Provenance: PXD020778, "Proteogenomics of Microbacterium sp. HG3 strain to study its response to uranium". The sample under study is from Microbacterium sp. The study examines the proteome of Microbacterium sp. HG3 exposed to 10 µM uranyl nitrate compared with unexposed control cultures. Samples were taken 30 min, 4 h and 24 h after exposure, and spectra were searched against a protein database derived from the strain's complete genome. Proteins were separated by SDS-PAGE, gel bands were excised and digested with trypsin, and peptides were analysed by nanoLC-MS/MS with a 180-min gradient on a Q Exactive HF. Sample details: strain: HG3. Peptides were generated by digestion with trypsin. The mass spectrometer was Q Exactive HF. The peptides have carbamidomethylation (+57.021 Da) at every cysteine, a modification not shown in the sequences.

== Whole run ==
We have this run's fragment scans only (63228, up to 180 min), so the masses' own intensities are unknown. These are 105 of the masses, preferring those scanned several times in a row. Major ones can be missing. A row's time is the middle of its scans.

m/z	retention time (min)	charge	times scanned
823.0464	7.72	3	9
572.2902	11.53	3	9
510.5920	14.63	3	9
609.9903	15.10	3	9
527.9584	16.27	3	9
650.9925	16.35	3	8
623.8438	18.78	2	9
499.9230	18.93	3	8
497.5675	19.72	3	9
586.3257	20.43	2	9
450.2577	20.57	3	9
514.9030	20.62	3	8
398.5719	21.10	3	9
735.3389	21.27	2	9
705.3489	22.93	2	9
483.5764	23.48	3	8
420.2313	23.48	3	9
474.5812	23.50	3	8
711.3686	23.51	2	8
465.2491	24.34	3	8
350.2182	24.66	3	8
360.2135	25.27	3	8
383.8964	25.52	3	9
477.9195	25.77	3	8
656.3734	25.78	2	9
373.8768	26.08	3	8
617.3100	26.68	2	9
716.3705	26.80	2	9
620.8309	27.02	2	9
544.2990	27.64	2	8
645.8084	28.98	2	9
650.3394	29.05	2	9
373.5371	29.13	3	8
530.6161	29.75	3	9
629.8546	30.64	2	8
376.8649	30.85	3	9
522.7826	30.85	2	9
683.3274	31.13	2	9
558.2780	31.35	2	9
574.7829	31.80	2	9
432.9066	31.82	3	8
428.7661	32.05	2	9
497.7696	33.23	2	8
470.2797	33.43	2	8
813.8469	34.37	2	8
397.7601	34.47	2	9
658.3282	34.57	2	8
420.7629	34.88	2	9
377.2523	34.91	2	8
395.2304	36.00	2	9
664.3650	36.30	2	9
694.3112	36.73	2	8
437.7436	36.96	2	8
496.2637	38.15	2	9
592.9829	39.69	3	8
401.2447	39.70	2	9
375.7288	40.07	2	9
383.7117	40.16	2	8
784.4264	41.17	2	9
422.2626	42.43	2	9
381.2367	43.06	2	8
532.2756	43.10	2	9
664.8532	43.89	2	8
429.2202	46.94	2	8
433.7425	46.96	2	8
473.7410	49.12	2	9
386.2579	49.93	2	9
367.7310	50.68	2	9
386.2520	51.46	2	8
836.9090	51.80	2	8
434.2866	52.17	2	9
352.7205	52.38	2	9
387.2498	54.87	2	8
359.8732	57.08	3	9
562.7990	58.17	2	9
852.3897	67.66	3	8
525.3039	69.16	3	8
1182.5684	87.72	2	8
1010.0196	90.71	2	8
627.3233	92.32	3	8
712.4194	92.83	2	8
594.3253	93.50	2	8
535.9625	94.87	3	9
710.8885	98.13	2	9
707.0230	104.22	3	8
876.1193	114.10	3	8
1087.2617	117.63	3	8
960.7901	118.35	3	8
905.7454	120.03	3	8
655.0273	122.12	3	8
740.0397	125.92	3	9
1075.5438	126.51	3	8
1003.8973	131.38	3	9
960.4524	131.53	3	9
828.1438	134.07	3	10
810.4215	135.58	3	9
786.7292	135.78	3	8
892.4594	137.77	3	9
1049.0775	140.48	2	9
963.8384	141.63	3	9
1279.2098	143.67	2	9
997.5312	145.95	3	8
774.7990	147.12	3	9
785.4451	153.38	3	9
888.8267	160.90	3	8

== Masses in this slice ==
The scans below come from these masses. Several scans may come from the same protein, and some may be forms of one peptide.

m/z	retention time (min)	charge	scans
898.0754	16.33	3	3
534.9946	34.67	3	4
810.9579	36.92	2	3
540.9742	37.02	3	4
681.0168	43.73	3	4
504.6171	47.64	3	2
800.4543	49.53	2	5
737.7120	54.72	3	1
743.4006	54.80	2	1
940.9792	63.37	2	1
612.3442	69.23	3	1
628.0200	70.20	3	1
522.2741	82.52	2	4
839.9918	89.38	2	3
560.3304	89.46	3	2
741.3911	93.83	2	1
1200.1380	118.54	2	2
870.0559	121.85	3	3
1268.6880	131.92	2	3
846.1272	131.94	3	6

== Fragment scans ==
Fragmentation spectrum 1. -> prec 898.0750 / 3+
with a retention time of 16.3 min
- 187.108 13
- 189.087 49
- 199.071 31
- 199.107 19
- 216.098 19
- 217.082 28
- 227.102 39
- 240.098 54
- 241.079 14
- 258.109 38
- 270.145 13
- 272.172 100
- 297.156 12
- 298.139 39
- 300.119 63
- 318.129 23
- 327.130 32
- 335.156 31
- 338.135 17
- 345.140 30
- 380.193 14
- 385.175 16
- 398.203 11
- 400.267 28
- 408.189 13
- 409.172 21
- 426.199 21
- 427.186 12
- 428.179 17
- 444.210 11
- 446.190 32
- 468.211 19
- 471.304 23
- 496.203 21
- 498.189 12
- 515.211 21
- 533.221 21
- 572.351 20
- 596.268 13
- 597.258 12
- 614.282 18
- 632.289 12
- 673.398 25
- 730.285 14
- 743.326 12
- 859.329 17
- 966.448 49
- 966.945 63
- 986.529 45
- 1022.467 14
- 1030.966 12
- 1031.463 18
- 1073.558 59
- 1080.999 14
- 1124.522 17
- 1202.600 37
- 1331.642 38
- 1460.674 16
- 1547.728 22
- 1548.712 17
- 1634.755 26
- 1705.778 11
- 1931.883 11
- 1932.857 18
Fragment matches: int. SV = 187.108; b2 = 189.087; int. SE-H2O = 199.071; int. EP-CO = 199.107; int. QS = 216.098; int. SE = 217.082; int. EP = 227.102; int. EQ-H2O = 240.098; int. EQ = 258.109; y2 = 272.172; int. PEA = 298.139; b3-H2O = 300.119; b3 = 318.129; int. SEQ-H2O = 327.130; int. SEQ = 345.140; int. PEAS = 385.175; y3 = 400.267; int. EPEA = 427.186; b4-H2O = 428.179; int. EQSV = 444.210; b4 = 446.190; y4 = 471.304; b5-H2O = 515.211; b5 = 533.221; y5 = 572.351; b6-H2O = 614.282; b6 = 632.289; y6 = 673.398; b7-H2O = 743.326; y18²⁺ = 966.448; y18²⁺ 13C = 966.945; y9 = 986.529; y19²⁺ = 1030.966; y19²⁺ 13C = 1031.463; y10 = 1073.558; y11 = 1202.600; y12 = 1331.642; y13 = 1460.674; y14 = 1547.728; y15 = 1634.755; y16 = 1705.778; y18 = 1931.883
Possible sequences:
- TSEQSVEPEASSEEESSPETTAKPR (very strong, 99%)

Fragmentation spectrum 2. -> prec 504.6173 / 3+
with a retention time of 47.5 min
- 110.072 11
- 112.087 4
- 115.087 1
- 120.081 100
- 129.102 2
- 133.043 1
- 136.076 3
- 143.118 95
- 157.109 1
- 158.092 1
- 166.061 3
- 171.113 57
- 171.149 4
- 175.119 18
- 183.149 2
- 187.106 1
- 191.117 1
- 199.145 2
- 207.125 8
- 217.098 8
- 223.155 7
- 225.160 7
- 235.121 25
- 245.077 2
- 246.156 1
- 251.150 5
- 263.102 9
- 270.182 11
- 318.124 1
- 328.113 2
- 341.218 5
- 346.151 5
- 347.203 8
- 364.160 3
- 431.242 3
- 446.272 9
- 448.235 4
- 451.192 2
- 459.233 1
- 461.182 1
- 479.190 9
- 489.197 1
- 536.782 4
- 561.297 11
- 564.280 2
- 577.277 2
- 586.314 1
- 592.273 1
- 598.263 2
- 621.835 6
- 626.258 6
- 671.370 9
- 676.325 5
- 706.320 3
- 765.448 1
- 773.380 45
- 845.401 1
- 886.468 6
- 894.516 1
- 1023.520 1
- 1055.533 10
Fragment matches: immonium R-NH3 = 112.087; immonium C(cam) = 133.043; a2 = 143.118; y1-H2O = 157.109; y1-NH3 = 158.092; b2 = 171.113; int. VV-CO = 171.149; y1 = 175.119; int. VV = 199.145; b3 = 270.182; y2-NH3 = 318.124; b4 = 341.218; y3 = 448.235; y8²⁺ = 536.782; y4 = 577.277; y9²⁺ = 586.314; y10²⁺ = 621.835; y11²⁺ = 671.370; y5 = 706.320; y6-NH3 = 845.401; y8-NH3 = 1055.533
Possible sequences:
- AVVAVPLREELCR (very strong, 99%)

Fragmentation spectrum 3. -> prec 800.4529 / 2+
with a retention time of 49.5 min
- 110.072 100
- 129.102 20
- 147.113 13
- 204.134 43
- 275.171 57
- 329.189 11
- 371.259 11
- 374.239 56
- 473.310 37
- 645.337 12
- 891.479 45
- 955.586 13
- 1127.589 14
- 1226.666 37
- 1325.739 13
Fragment matches: immonium H = 110.072; y1-H2O = 129.102; y1 = 147.113; y2 = 204.134; y3 = 275.171; y4 = 374.239; y5 = 473.310; b5 = 645.337; b7 = 891.479; y9 = 955.586; b9 = 1127.589; b10 = 1226.666; b11 = 1325.739
Possible sequences:
- YIRPDFVHVVVAGK (very strong, 99%)
Protein: ABC transporter ATP-binding protein (sufC, A0A4Y4BCS2, Microbacterium maritypicum)

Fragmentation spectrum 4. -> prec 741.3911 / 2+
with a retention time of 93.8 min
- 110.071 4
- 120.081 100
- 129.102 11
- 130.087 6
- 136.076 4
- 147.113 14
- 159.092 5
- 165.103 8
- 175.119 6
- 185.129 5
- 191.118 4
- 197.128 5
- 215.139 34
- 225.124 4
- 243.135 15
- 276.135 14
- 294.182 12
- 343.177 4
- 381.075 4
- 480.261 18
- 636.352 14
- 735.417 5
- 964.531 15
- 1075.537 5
Fragment matches: immonium F = 120.081; y1-H2O = 129.102; y1-NH3 = 130.087; y1 = 147.113; immonium W = 159.092; a2 = 215.139; b2-H2O = 225.124; b2 = 243.135; int. FQ = 276.135; y2 = 294.182; int. GVW = 343.177; y3 = 480.261; y5 = 636.352; y6 = 735.417; y8 = 964.531
Possible sequences:
- ELFQTQVGVWFK (very strong, 99%)

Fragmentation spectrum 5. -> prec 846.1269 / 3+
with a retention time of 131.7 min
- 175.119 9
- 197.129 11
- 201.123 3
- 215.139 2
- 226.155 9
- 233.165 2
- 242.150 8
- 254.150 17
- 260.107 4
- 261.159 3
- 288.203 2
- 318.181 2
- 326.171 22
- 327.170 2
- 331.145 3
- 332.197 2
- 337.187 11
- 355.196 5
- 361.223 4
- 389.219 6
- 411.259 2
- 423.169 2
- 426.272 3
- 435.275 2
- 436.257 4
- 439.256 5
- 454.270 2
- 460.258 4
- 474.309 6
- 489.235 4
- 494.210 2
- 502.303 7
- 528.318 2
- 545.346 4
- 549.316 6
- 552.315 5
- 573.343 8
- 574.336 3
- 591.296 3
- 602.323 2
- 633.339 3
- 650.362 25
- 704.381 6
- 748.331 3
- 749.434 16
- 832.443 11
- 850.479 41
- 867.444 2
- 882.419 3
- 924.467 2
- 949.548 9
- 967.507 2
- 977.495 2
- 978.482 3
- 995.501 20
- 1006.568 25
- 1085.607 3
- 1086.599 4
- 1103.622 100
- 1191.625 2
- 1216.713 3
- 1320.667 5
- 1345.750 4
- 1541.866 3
Fragment matches: y1 = 175.119; int. PV = 197.129; int. VT = 201.123; int. LF-CO = 233.165; b3 = 242.150; int. PGV = 254.150; int. MQ = 260.107; int. LF = 261.159; y2 = 288.203; int. GLF = 318.181; int. PVE = 326.171; int. AMQ = 331.145; int. FLA = 332.197; int. PGVT = 355.196; a4 = 361.223; b4 = 389.219; int. MQY = 423.169; y3 = 435.275; int. PVEI = 439.256; a5 = 474.309; int. YPVE = 489.235; int. AMQY = 494.210; b5 = 502.303; a6 = 545.346; y4 = 549.316; y10²⁺ = 552.315; b6 = 573.343; y5-NH3 = 633.339; y5 = 650.362; b7 = 704.381; y6 = 749.434; b8 = 832.443; y7 = 850.479; y8 = 949.548; a9 = 967.507; b9-H2O = 977.495; b9-NH3 = 978.482; b9 = 995.501; y9 = 1006.568; y10-H2O = 1085.607; y10-NH3 = 1086.599; y10 = 1103.622; b11 = 1191.625; y11 = 1216.713; b12 = 1320.667; y12 = 1345.750; y14 = 1541.866
Possible sequences:
- AGLFLAMQYPVEIPGVTVTNFLR (very strong, 99%)
Protein: ABC transporter ATP-binding protein (sufC, A0A4Y4BCS2, Microbacterium maritypicum)

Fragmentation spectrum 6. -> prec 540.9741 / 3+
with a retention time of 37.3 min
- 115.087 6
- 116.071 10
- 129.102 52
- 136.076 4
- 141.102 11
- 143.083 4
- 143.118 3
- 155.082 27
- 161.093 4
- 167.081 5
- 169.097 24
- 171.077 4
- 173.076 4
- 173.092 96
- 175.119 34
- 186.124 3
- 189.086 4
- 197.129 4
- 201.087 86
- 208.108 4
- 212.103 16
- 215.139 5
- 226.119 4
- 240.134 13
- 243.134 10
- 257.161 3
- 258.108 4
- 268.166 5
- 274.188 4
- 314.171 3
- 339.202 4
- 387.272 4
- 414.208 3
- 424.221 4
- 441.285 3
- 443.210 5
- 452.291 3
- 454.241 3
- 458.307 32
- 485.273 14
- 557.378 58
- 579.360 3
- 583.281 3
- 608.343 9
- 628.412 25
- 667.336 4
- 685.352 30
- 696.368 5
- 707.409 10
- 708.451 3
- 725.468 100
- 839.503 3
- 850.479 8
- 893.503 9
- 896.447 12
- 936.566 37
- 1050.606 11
Fragment matches: int. PA-CO = 141.102; int. PA = 169.097; a2 = 173.092; y1 = 175.119; b2 = 201.087; int. NP = 212.103; int. EL-CO = 215.139; int. EL = 243.134; y2-NH3 = 257.161; int. PAV = 268.166; y2 = 274.188; b3 = 314.171; int. PAVA = 339.202; y3 = 387.272; y4-NH3 = 441.285; b4 = 443.210; int. KNPN = 454.241; y4 = 458.307; int. LEKN = 485.273; y5 = 557.378; y6 = 628.412; b6-H2O = 667.336; b6 = 685.352; y7 = 725.468; y8 = 839.503; b8 = 896.447; y9 = 936.566; y10 = 1050.606
Possible sequences:
- AELEKNPNPAVALVR (very strong, 99%)

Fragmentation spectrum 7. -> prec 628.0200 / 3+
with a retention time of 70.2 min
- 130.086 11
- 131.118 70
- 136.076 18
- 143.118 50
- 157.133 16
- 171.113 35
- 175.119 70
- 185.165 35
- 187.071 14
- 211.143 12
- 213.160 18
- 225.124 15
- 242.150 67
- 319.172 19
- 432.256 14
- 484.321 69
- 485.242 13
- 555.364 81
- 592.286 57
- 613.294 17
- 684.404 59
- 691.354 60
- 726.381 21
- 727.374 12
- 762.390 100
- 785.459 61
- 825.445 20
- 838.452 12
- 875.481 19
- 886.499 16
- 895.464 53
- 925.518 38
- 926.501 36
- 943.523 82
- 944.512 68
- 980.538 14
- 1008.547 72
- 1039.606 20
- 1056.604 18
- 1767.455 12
Fragment matches: int. IG-CO = 143.118; int. IG = 171.113; y1 = 175.119; int. LV-CO = 185.165; int. GE = 187.071; int. PI = 211.143; int. LV = 213.160; b2-NH3 = 225.124; b2 = 242.150; y4 = 484.321; y5 = 555.364; b7 = 613.294; y6 = 684.404; b8 = 726.381; y7 = 785.459; b9 = 825.445; y18-H2O²⁺ = 875.481; y8 = 886.499; y9-H2O = 925.518; y9-NH3 = 926.501; y9 = 943.523; y10 = 1056.604
Possible sequences:
- LQAGGGELVIGTTEAPIVR as its M+1 isotope (very strong, 99%)

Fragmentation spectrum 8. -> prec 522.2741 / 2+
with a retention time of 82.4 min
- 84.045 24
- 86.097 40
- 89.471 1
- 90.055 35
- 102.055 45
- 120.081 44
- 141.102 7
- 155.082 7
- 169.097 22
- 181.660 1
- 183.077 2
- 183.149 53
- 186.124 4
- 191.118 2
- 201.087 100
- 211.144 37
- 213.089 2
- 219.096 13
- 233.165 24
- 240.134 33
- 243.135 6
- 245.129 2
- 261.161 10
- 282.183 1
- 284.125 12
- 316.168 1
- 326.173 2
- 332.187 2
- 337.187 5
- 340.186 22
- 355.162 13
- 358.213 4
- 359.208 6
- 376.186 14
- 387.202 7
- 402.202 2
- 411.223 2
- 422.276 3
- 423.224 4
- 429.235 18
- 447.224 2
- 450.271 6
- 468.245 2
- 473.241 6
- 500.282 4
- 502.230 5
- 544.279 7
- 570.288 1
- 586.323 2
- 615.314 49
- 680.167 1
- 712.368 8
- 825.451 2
Fragment matches: immonium E-H2O = 84.045; immonium L/I = 86.097; y1 = 90.055; immonium E = 102.055; immonium F = 120.081; int. PA-CO = 141.102; int. PA = 169.097; int. PI-CO = 183.149; y2-H2O = 201.087; int. PI = 211.144; int. DP = 213.089; y2 = 219.096; a2 = 233.165; int. PAA = 240.134; int. IE = 243.135; b2 = 261.161; int. API = 282.183; int. DPA = 284.125; int. LDP = 326.173; y3 = 332.187; int. PAAP = 337.187; int. PIE = 340.186; int. DPAA = 355.162; b3 = 376.186; y4-H2O = 411.223; y4 = 429.235; int. PAAPI = 450.271; b4 = 473.241; b5 = 544.279; b6 = 615.314; b7 = 712.368; b8 = 825.451
Possible sequences:
- FLDPAAPIEA (very strong, 99%)
Protein: ABC transporter ATP-binding protein (sufC, A0A4Y4BCS2, Microbacterium maritypicum)

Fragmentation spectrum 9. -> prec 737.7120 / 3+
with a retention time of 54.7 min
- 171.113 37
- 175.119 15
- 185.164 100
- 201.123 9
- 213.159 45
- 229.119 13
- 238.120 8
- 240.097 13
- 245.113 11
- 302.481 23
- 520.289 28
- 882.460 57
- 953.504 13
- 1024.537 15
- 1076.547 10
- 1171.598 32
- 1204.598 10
Fragment matches: y1 = 175.119; a2 = 185.164; int. VE-CO = 201.123; b2 = 213.159; int. VE = 229.119; y4 = 520.289; y7 = 882.460; y8 = 953.504; y9 = 1024.537; y10 = 1171.598
Possible sequences:
- IVEQGPTSEVFAAPQHPFTR (strong, 90%)

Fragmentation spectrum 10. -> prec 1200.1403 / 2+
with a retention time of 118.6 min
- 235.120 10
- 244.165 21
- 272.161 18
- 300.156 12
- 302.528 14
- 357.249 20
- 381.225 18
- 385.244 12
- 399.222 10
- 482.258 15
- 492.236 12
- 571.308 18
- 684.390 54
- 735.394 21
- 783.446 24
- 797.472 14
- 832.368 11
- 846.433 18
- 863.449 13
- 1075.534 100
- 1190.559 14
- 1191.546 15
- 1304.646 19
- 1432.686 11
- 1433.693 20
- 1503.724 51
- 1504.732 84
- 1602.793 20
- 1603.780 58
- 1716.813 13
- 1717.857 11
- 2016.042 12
Fragment matches: int. HP = 235.120; y2 = 244.165; b3 = 272.161; int. LDA = 300.156; a4 = 357.249; y3 = 381.225; b4 = 385.244; int. GILD = 399.222; int. PWAH = 492.236; b7 = 684.390; y6 = 735.394; b8 = 797.472; y7-NH3 = 846.433; y7 = 863.449; y9 = 1075.534; y10 = 1190.559; y12 = 1432.686; y13 = 1503.724; y13 13C = 1504.732; y14 = 1602.793
Possible sequences:
- ITGILDALVAEIDPDQPWAHPK (very strong, 99%)

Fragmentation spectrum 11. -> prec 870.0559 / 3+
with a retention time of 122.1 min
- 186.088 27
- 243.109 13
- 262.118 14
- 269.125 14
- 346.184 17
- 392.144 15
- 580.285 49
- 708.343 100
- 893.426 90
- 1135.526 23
Fragment matches: b2 = 186.088; int. NQ = 243.109; int. FN = 262.118; b3-H2O = 269.125; y4 = 346.184; int. DFE = 392.144; y6 = 580.285; y8 = 708.343; y10 = 893.426; y12 = 1135.526
Possible sequences:
- GQTADFEDIFAMFNQGQGASFGGGR (strong, 90%)

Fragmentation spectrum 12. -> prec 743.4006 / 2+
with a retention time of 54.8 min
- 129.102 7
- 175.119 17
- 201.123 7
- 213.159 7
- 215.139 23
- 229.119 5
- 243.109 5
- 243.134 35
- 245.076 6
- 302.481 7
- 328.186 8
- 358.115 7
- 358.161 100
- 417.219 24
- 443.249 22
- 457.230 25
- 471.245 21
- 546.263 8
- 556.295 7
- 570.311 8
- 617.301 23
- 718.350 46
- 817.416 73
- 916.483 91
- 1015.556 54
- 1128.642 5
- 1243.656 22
Fragment matches: y1 = 175.119; int. VT = 201.123; int. IV = 213.159; a2 = 215.139; int. DI = 229.119; int. GGQ = 243.109; b2 = 243.134; int. ED = 245.076; int. DIV = 328.186; b3 = 358.161; y4 = 417.219; a4 = 443.249; int. EDIV = 457.230; b4 = 471.245; y5 = 546.263; b5 = 570.311; y6 = 617.301; y7 = 718.350; y8 = 817.416; y9 = 916.483; y10 = 1015.556; y11 = 1128.642; y12 = 1243.656
Possible sequences:
- IEDIVVVTAEGGQR (very strong, 99%)

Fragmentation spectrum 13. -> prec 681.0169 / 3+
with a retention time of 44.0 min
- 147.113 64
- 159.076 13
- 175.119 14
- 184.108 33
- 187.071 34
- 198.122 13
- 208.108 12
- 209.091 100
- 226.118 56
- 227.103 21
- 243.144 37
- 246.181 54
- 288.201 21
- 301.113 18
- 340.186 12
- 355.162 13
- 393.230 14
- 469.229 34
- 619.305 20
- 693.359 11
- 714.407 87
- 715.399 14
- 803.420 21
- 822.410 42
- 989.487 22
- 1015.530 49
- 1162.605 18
Fragment matches: y1 = 147.113; int. PE-H2O = 209.091; b2-NH3 = 226.118; int. PE = 227.103; b2 = 243.144; y2 = 246.181; int. PEL = 340.186; int. PELE = 469.229; y6 = 714.407; y9 = 1015.530; y10 = 1162.605
Possible sequences:
- NKNAISNHFDSVPELEVK (strong, 90%)

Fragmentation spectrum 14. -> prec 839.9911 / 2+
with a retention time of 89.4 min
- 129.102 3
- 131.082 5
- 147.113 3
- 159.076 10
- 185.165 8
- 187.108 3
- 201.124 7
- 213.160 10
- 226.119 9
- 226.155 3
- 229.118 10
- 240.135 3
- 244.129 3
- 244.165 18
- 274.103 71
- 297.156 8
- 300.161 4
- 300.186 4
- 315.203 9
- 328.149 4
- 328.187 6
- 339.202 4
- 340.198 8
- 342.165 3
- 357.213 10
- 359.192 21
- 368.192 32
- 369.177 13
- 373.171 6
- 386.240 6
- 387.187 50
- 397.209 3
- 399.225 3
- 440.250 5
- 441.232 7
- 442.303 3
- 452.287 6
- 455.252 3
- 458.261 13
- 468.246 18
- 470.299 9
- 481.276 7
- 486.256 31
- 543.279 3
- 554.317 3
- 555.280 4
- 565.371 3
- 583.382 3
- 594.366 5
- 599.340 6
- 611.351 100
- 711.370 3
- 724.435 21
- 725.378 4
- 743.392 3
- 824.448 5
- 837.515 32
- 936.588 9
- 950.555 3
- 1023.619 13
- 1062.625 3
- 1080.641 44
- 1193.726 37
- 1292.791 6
Fragment matches: y1-H2O = 129.102; a2 = 131.082; y1 = 147.113; b2 = 159.076; int. LV-CO = 185.165; int. SV = 187.108; int. DL-CO = 201.124; int. LV = 213.160; int. PGA = 226.119; y2-H2O = 226.155; int. DL = 229.118; int. AAP = 240.135; int. GSV = 244.129; y2 = 244.165; b3 = 274.103; int. PGAA = 297.156; y3 = 315.203; int. DLV = 328.187; int. IPGA = 339.202; int. VIGS = 357.213; a4 = 359.192; int. PGAAA = 368.192; b4-H2O = 369.177; y4 = 386.240; b4 = 387.187; int. ADLV = 399.225; y5-NH3 = 440.250; a5 = 458.261; b5-H2O = 468.246; b5 = 486.256; b6 = 599.340; y7 = 611.351; y8 = 724.435; b8-H2O = 725.378; b8 = 743.392; b9-H2O = 824.448; y9 = 837.515; y10 = 936.588; y11 = 1023.619; y12-H2O = 1062.625; y12 = 1080.641; y13 = 1193.726; y14 = 1292.791
Possible sequences:
- SADLVIGSVLIPGAAAPK (very strong, 99%)

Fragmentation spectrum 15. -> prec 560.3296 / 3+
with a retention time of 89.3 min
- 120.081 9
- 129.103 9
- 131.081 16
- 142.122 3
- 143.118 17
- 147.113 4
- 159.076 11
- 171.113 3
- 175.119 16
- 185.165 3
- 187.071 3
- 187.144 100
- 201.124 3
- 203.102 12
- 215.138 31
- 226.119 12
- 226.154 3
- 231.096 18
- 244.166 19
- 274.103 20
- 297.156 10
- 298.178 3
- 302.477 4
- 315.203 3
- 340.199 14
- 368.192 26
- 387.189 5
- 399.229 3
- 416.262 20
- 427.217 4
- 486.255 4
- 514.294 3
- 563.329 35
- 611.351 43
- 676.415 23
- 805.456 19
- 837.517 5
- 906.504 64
Same neutral mass as scan 14, at another charge and at about the same time. Recurring here: scan 14's b3, b4, b5, y1, y2, y3, y7 and y9.
Fragment matches: y1-H2O = 129.103; a2 = 131.081; y1 = 147.113; b2 = 159.076; int. PGA = 226.119; y2-H2O = 226.154; y2 = 244.166; b3 = 274.103; int. PGAA = 297.156; y3-NH3 = 298.178; y3 = 315.203; int. PGAAA = 368.192; b4 = 387.189; b5 = 486.255; y6 = 514.294; y7 = 611.351; y9 = 837.517
Possible sequences:
- SADLVIGSVLIPGAAAPK (very strong, 99%)
Probably co-isolated: TLTELFGLAR, charge 2, m/z 560.82; its peaks: y1 = 175.119; b2 = 215.138; y4 = 416.262; y5 = 563.329; y6 = 676.415; y7 = 805.456; y8 = 906.504

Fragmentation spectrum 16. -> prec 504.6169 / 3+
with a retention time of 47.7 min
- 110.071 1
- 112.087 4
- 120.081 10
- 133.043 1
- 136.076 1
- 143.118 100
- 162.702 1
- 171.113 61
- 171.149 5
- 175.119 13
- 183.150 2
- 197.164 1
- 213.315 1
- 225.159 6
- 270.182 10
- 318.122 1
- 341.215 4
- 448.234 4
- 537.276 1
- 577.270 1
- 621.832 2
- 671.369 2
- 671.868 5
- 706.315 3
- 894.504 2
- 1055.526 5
The same precursor as scan 2 and at about the same time. The peaks in common include that scan's b3, b4, y1, y3, y4, y5, y10²⁺ and y11²⁺.
Fragment matches: immonium R-NH3 = 112.087; immonium C(cam) = 133.043; a2 = 143.118; b2 = 171.113; y1 = 175.119; b3 = 270.182; y2-NH3 = 318.122; b4 = 341.215; y3 = 448.234; y4 = 577.270; y10²⁺ = 621.832; y11²⁺ = 671.369; y5 = 706.315; y8-NH3 = 1055.526
Possible sequences:
- AVVAVPLREELCR (very strong, 99%)

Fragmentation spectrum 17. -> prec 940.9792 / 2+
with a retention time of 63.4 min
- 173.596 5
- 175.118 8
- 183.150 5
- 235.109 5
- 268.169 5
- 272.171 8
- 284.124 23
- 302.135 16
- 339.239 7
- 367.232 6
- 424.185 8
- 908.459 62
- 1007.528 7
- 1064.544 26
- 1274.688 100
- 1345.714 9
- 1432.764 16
Fragment matches: y1 = 175.118; int. FS = 235.109; b3-H2O = 284.124; b3 = 302.135; int. PLGV = 367.232; y8 = 908.459; y9 = 1007.528; y10 = 1064.544; y12 = 1274.688; y13 = 1345.714; y14 = 1432.764
Possible sequences:
- DSVFSAPLGVPEHAEVAR (strong, 90%)

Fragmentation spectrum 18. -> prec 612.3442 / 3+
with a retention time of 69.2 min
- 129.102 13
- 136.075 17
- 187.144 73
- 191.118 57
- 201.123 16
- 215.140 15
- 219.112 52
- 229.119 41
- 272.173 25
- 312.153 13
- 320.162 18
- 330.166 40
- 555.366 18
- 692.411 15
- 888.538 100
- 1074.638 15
Fragment matches: int. TL-CO = 187.144; a2 = 191.118; int. LD-CO = 201.123; int. TL = 215.140; b2 = 219.112; int. LD = 229.119; y2 = 272.173; int. TLD-H2O = 312.153; b3 = 320.162; int. TLD = 330.166; y5 = 555.366; y6 = 692.411; y8 = 888.538
Possible sequences:
- FATLDLTGQPVHAVIPR (strong, 90%)

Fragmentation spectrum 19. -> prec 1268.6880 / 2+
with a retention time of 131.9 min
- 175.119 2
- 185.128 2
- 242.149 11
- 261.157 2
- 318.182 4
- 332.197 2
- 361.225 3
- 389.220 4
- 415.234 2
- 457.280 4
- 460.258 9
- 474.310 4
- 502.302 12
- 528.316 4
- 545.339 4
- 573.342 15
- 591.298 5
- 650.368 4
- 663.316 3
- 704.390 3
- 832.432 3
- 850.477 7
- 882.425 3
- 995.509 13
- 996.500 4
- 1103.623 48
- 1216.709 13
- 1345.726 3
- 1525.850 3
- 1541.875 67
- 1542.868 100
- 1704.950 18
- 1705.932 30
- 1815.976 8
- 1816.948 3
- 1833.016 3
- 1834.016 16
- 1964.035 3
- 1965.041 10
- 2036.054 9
Same neutral mass as scan 5, in a different charge state and at about the same time. The peaks in common include that scan's b9, y1, y5, y7, y10, y11, y12 and y14.
Fragment matches: y1 = 175.119; int. LA = 185.128; b3 = 242.149; int. GLF = 318.182; int. FLA = 332.197; a4 = 361.225; b4 = 389.220; a5 = 474.310; b5 = 502.302; b6 = 573.342; y5 = 650.368; b7 = 704.390; b8 = 832.432; y7 = 850.477; b9 = 995.509; y10 = 1103.623; y11 = 1216.709; y12 = 1345.726; y14 = 1541.875; y14 13C = 1542.868; y15 = 1704.950; y16-NH3 = 1815.976; y16 = 1833.016; y17 = 1964.035
Possible sequences:
- AGLFLAMQYPVEIPGVTVTNFLR (very strong, 99%)
Protein: ABC transporter ATP-binding protein (sufC, A0A4Y4BCS2, Microbacterium maritypicum)

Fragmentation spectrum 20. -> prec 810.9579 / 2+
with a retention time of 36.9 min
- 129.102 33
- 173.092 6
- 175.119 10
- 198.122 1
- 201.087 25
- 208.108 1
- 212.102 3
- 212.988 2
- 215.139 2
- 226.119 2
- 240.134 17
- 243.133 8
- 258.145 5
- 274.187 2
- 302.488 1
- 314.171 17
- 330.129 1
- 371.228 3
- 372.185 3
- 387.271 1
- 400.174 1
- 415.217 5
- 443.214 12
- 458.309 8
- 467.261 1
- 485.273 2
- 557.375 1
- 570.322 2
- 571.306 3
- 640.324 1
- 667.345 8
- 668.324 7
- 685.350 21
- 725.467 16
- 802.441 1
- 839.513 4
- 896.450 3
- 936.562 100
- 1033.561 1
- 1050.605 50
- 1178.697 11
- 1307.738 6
The same neutral mass as scan 6, in a different charge state and at about the same time. Shared peaks include scan 6's y2, y3, y4, y5, y7, y8, y9 and y10.
Fragment matches: a2 = 173.092; y1 = 175.119; b2 = 201.087; int. NP = 212.102; int. EL-CO = 215.139; int. EK-H2O = 240.134; int. EL = 243.133; int. EK = 258.145; y2 = 274.187; b3 = 314.171; int. LEK = 371.228; int. EKN = 372.185; y3 = 387.271; a4 = 415.217; b4 = 443.214; y4 = 458.309; int. LEKN = 485.273; y5 = 557.375; b5 = 571.306; b6-H2O = 667.345; b6-NH3 = 668.324; b6 = 685.350; y7 = 725.467; precursor-NH3²⁺ = 802.441; y8 = 839.513; b8 = 896.450; y9 = 936.562; y10 = 1050.605; y11 = 1178.697; y12 = 1307.738
Possible sequences:
- AELEKNPNPAVALVR (very strong, 99%)

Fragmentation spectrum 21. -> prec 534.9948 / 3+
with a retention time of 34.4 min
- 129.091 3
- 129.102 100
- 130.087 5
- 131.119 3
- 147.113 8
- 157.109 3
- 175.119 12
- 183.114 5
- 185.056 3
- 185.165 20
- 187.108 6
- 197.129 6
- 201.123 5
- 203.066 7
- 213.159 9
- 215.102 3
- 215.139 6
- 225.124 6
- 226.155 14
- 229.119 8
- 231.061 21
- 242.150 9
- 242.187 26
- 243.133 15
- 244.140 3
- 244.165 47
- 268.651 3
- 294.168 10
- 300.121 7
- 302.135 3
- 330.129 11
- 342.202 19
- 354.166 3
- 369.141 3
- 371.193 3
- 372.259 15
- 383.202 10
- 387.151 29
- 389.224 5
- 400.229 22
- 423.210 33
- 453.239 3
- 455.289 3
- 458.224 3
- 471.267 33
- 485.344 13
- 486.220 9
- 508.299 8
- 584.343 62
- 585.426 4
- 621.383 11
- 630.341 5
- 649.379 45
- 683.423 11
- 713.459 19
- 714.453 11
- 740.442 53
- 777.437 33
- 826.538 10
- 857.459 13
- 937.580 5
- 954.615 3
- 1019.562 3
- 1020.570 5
Fragment matches: y1-H2O = 129.102; y1-NH3 = 130.087; y1 = 147.113; y2-H2O = 226.155; y2 = 244.165; b4²⁺ = 268.651; b2 = 294.168; int. LEV = 342.202; int. QLE = 371.193; y3 = 372.259; b6²⁺ = 389.224; b3 = 423.210; int. LEVL = 455.289; y4 = 485.344; a5 = 621.383; b5 = 649.379; y6 = 713.459; b6 = 777.437; y7 = 826.538; y8-NH3 = 937.580; b8 = 1019.562
Possible sequences:
- RHEILQLEVLKPK (very strong, 99%)
Protein: ABC transporter ATP-binding protein (sufC, A0A4Y4BCS2, Microbacterium maritypicum)

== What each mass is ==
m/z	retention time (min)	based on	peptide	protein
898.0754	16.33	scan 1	TSEQSVEPEASSEEESSPETTAKPR	-
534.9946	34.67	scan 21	RHEILQLEVLKPK	sufC
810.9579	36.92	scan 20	AELEKNPNPAVALVR	-
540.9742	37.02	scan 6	AELEKNPNPAVALVR	-
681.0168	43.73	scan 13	NKNAISNHFDSVPELEVK	-
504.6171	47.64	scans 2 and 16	AVVAVPLREELCR	-
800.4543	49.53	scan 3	YIRPDFVHVVVAGK	sufC
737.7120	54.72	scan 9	IVEQGPTSEVFAAPQHPFTR	-
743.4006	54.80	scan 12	IEDIVVVTAEGGQR	-
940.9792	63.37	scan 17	DSVFSAPLGVPEHAEVAR	-
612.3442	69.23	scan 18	FATLDLTGQPVHAVIPR	-
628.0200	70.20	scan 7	LQAGGGELVIGTTEAPIVR as its M+1 isotope	-
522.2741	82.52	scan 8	FLDPAAPIEA	sufC
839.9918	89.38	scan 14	SADLVIGSVLIPGAAAPK	-
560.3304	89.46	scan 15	SADLVIGSVLIPGAAAPK	-
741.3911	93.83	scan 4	ELFQTQVGVWFK	-
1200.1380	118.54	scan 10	ITGILDALVAEIDPDQPWAHPK	-
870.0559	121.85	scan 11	GQTADFEDIFAMFNQGQGASFGGGR	-
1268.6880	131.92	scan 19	AGLFLAMQYPVEIPGVTVTNFLR	sufC
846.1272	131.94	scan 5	AGLFLAMQYPVEIPGVTVTNFLR	sufC

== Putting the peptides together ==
- Scans 3, 5, 8, 19 and 21: 4 peptides of ABC transporter ATP-binding protein (sufC, A0A4Y4BCS2, Microbacterium maritypicum). These scans cover residues 84-106, 155-167, 213-226 and 247-256 of its 256 residues.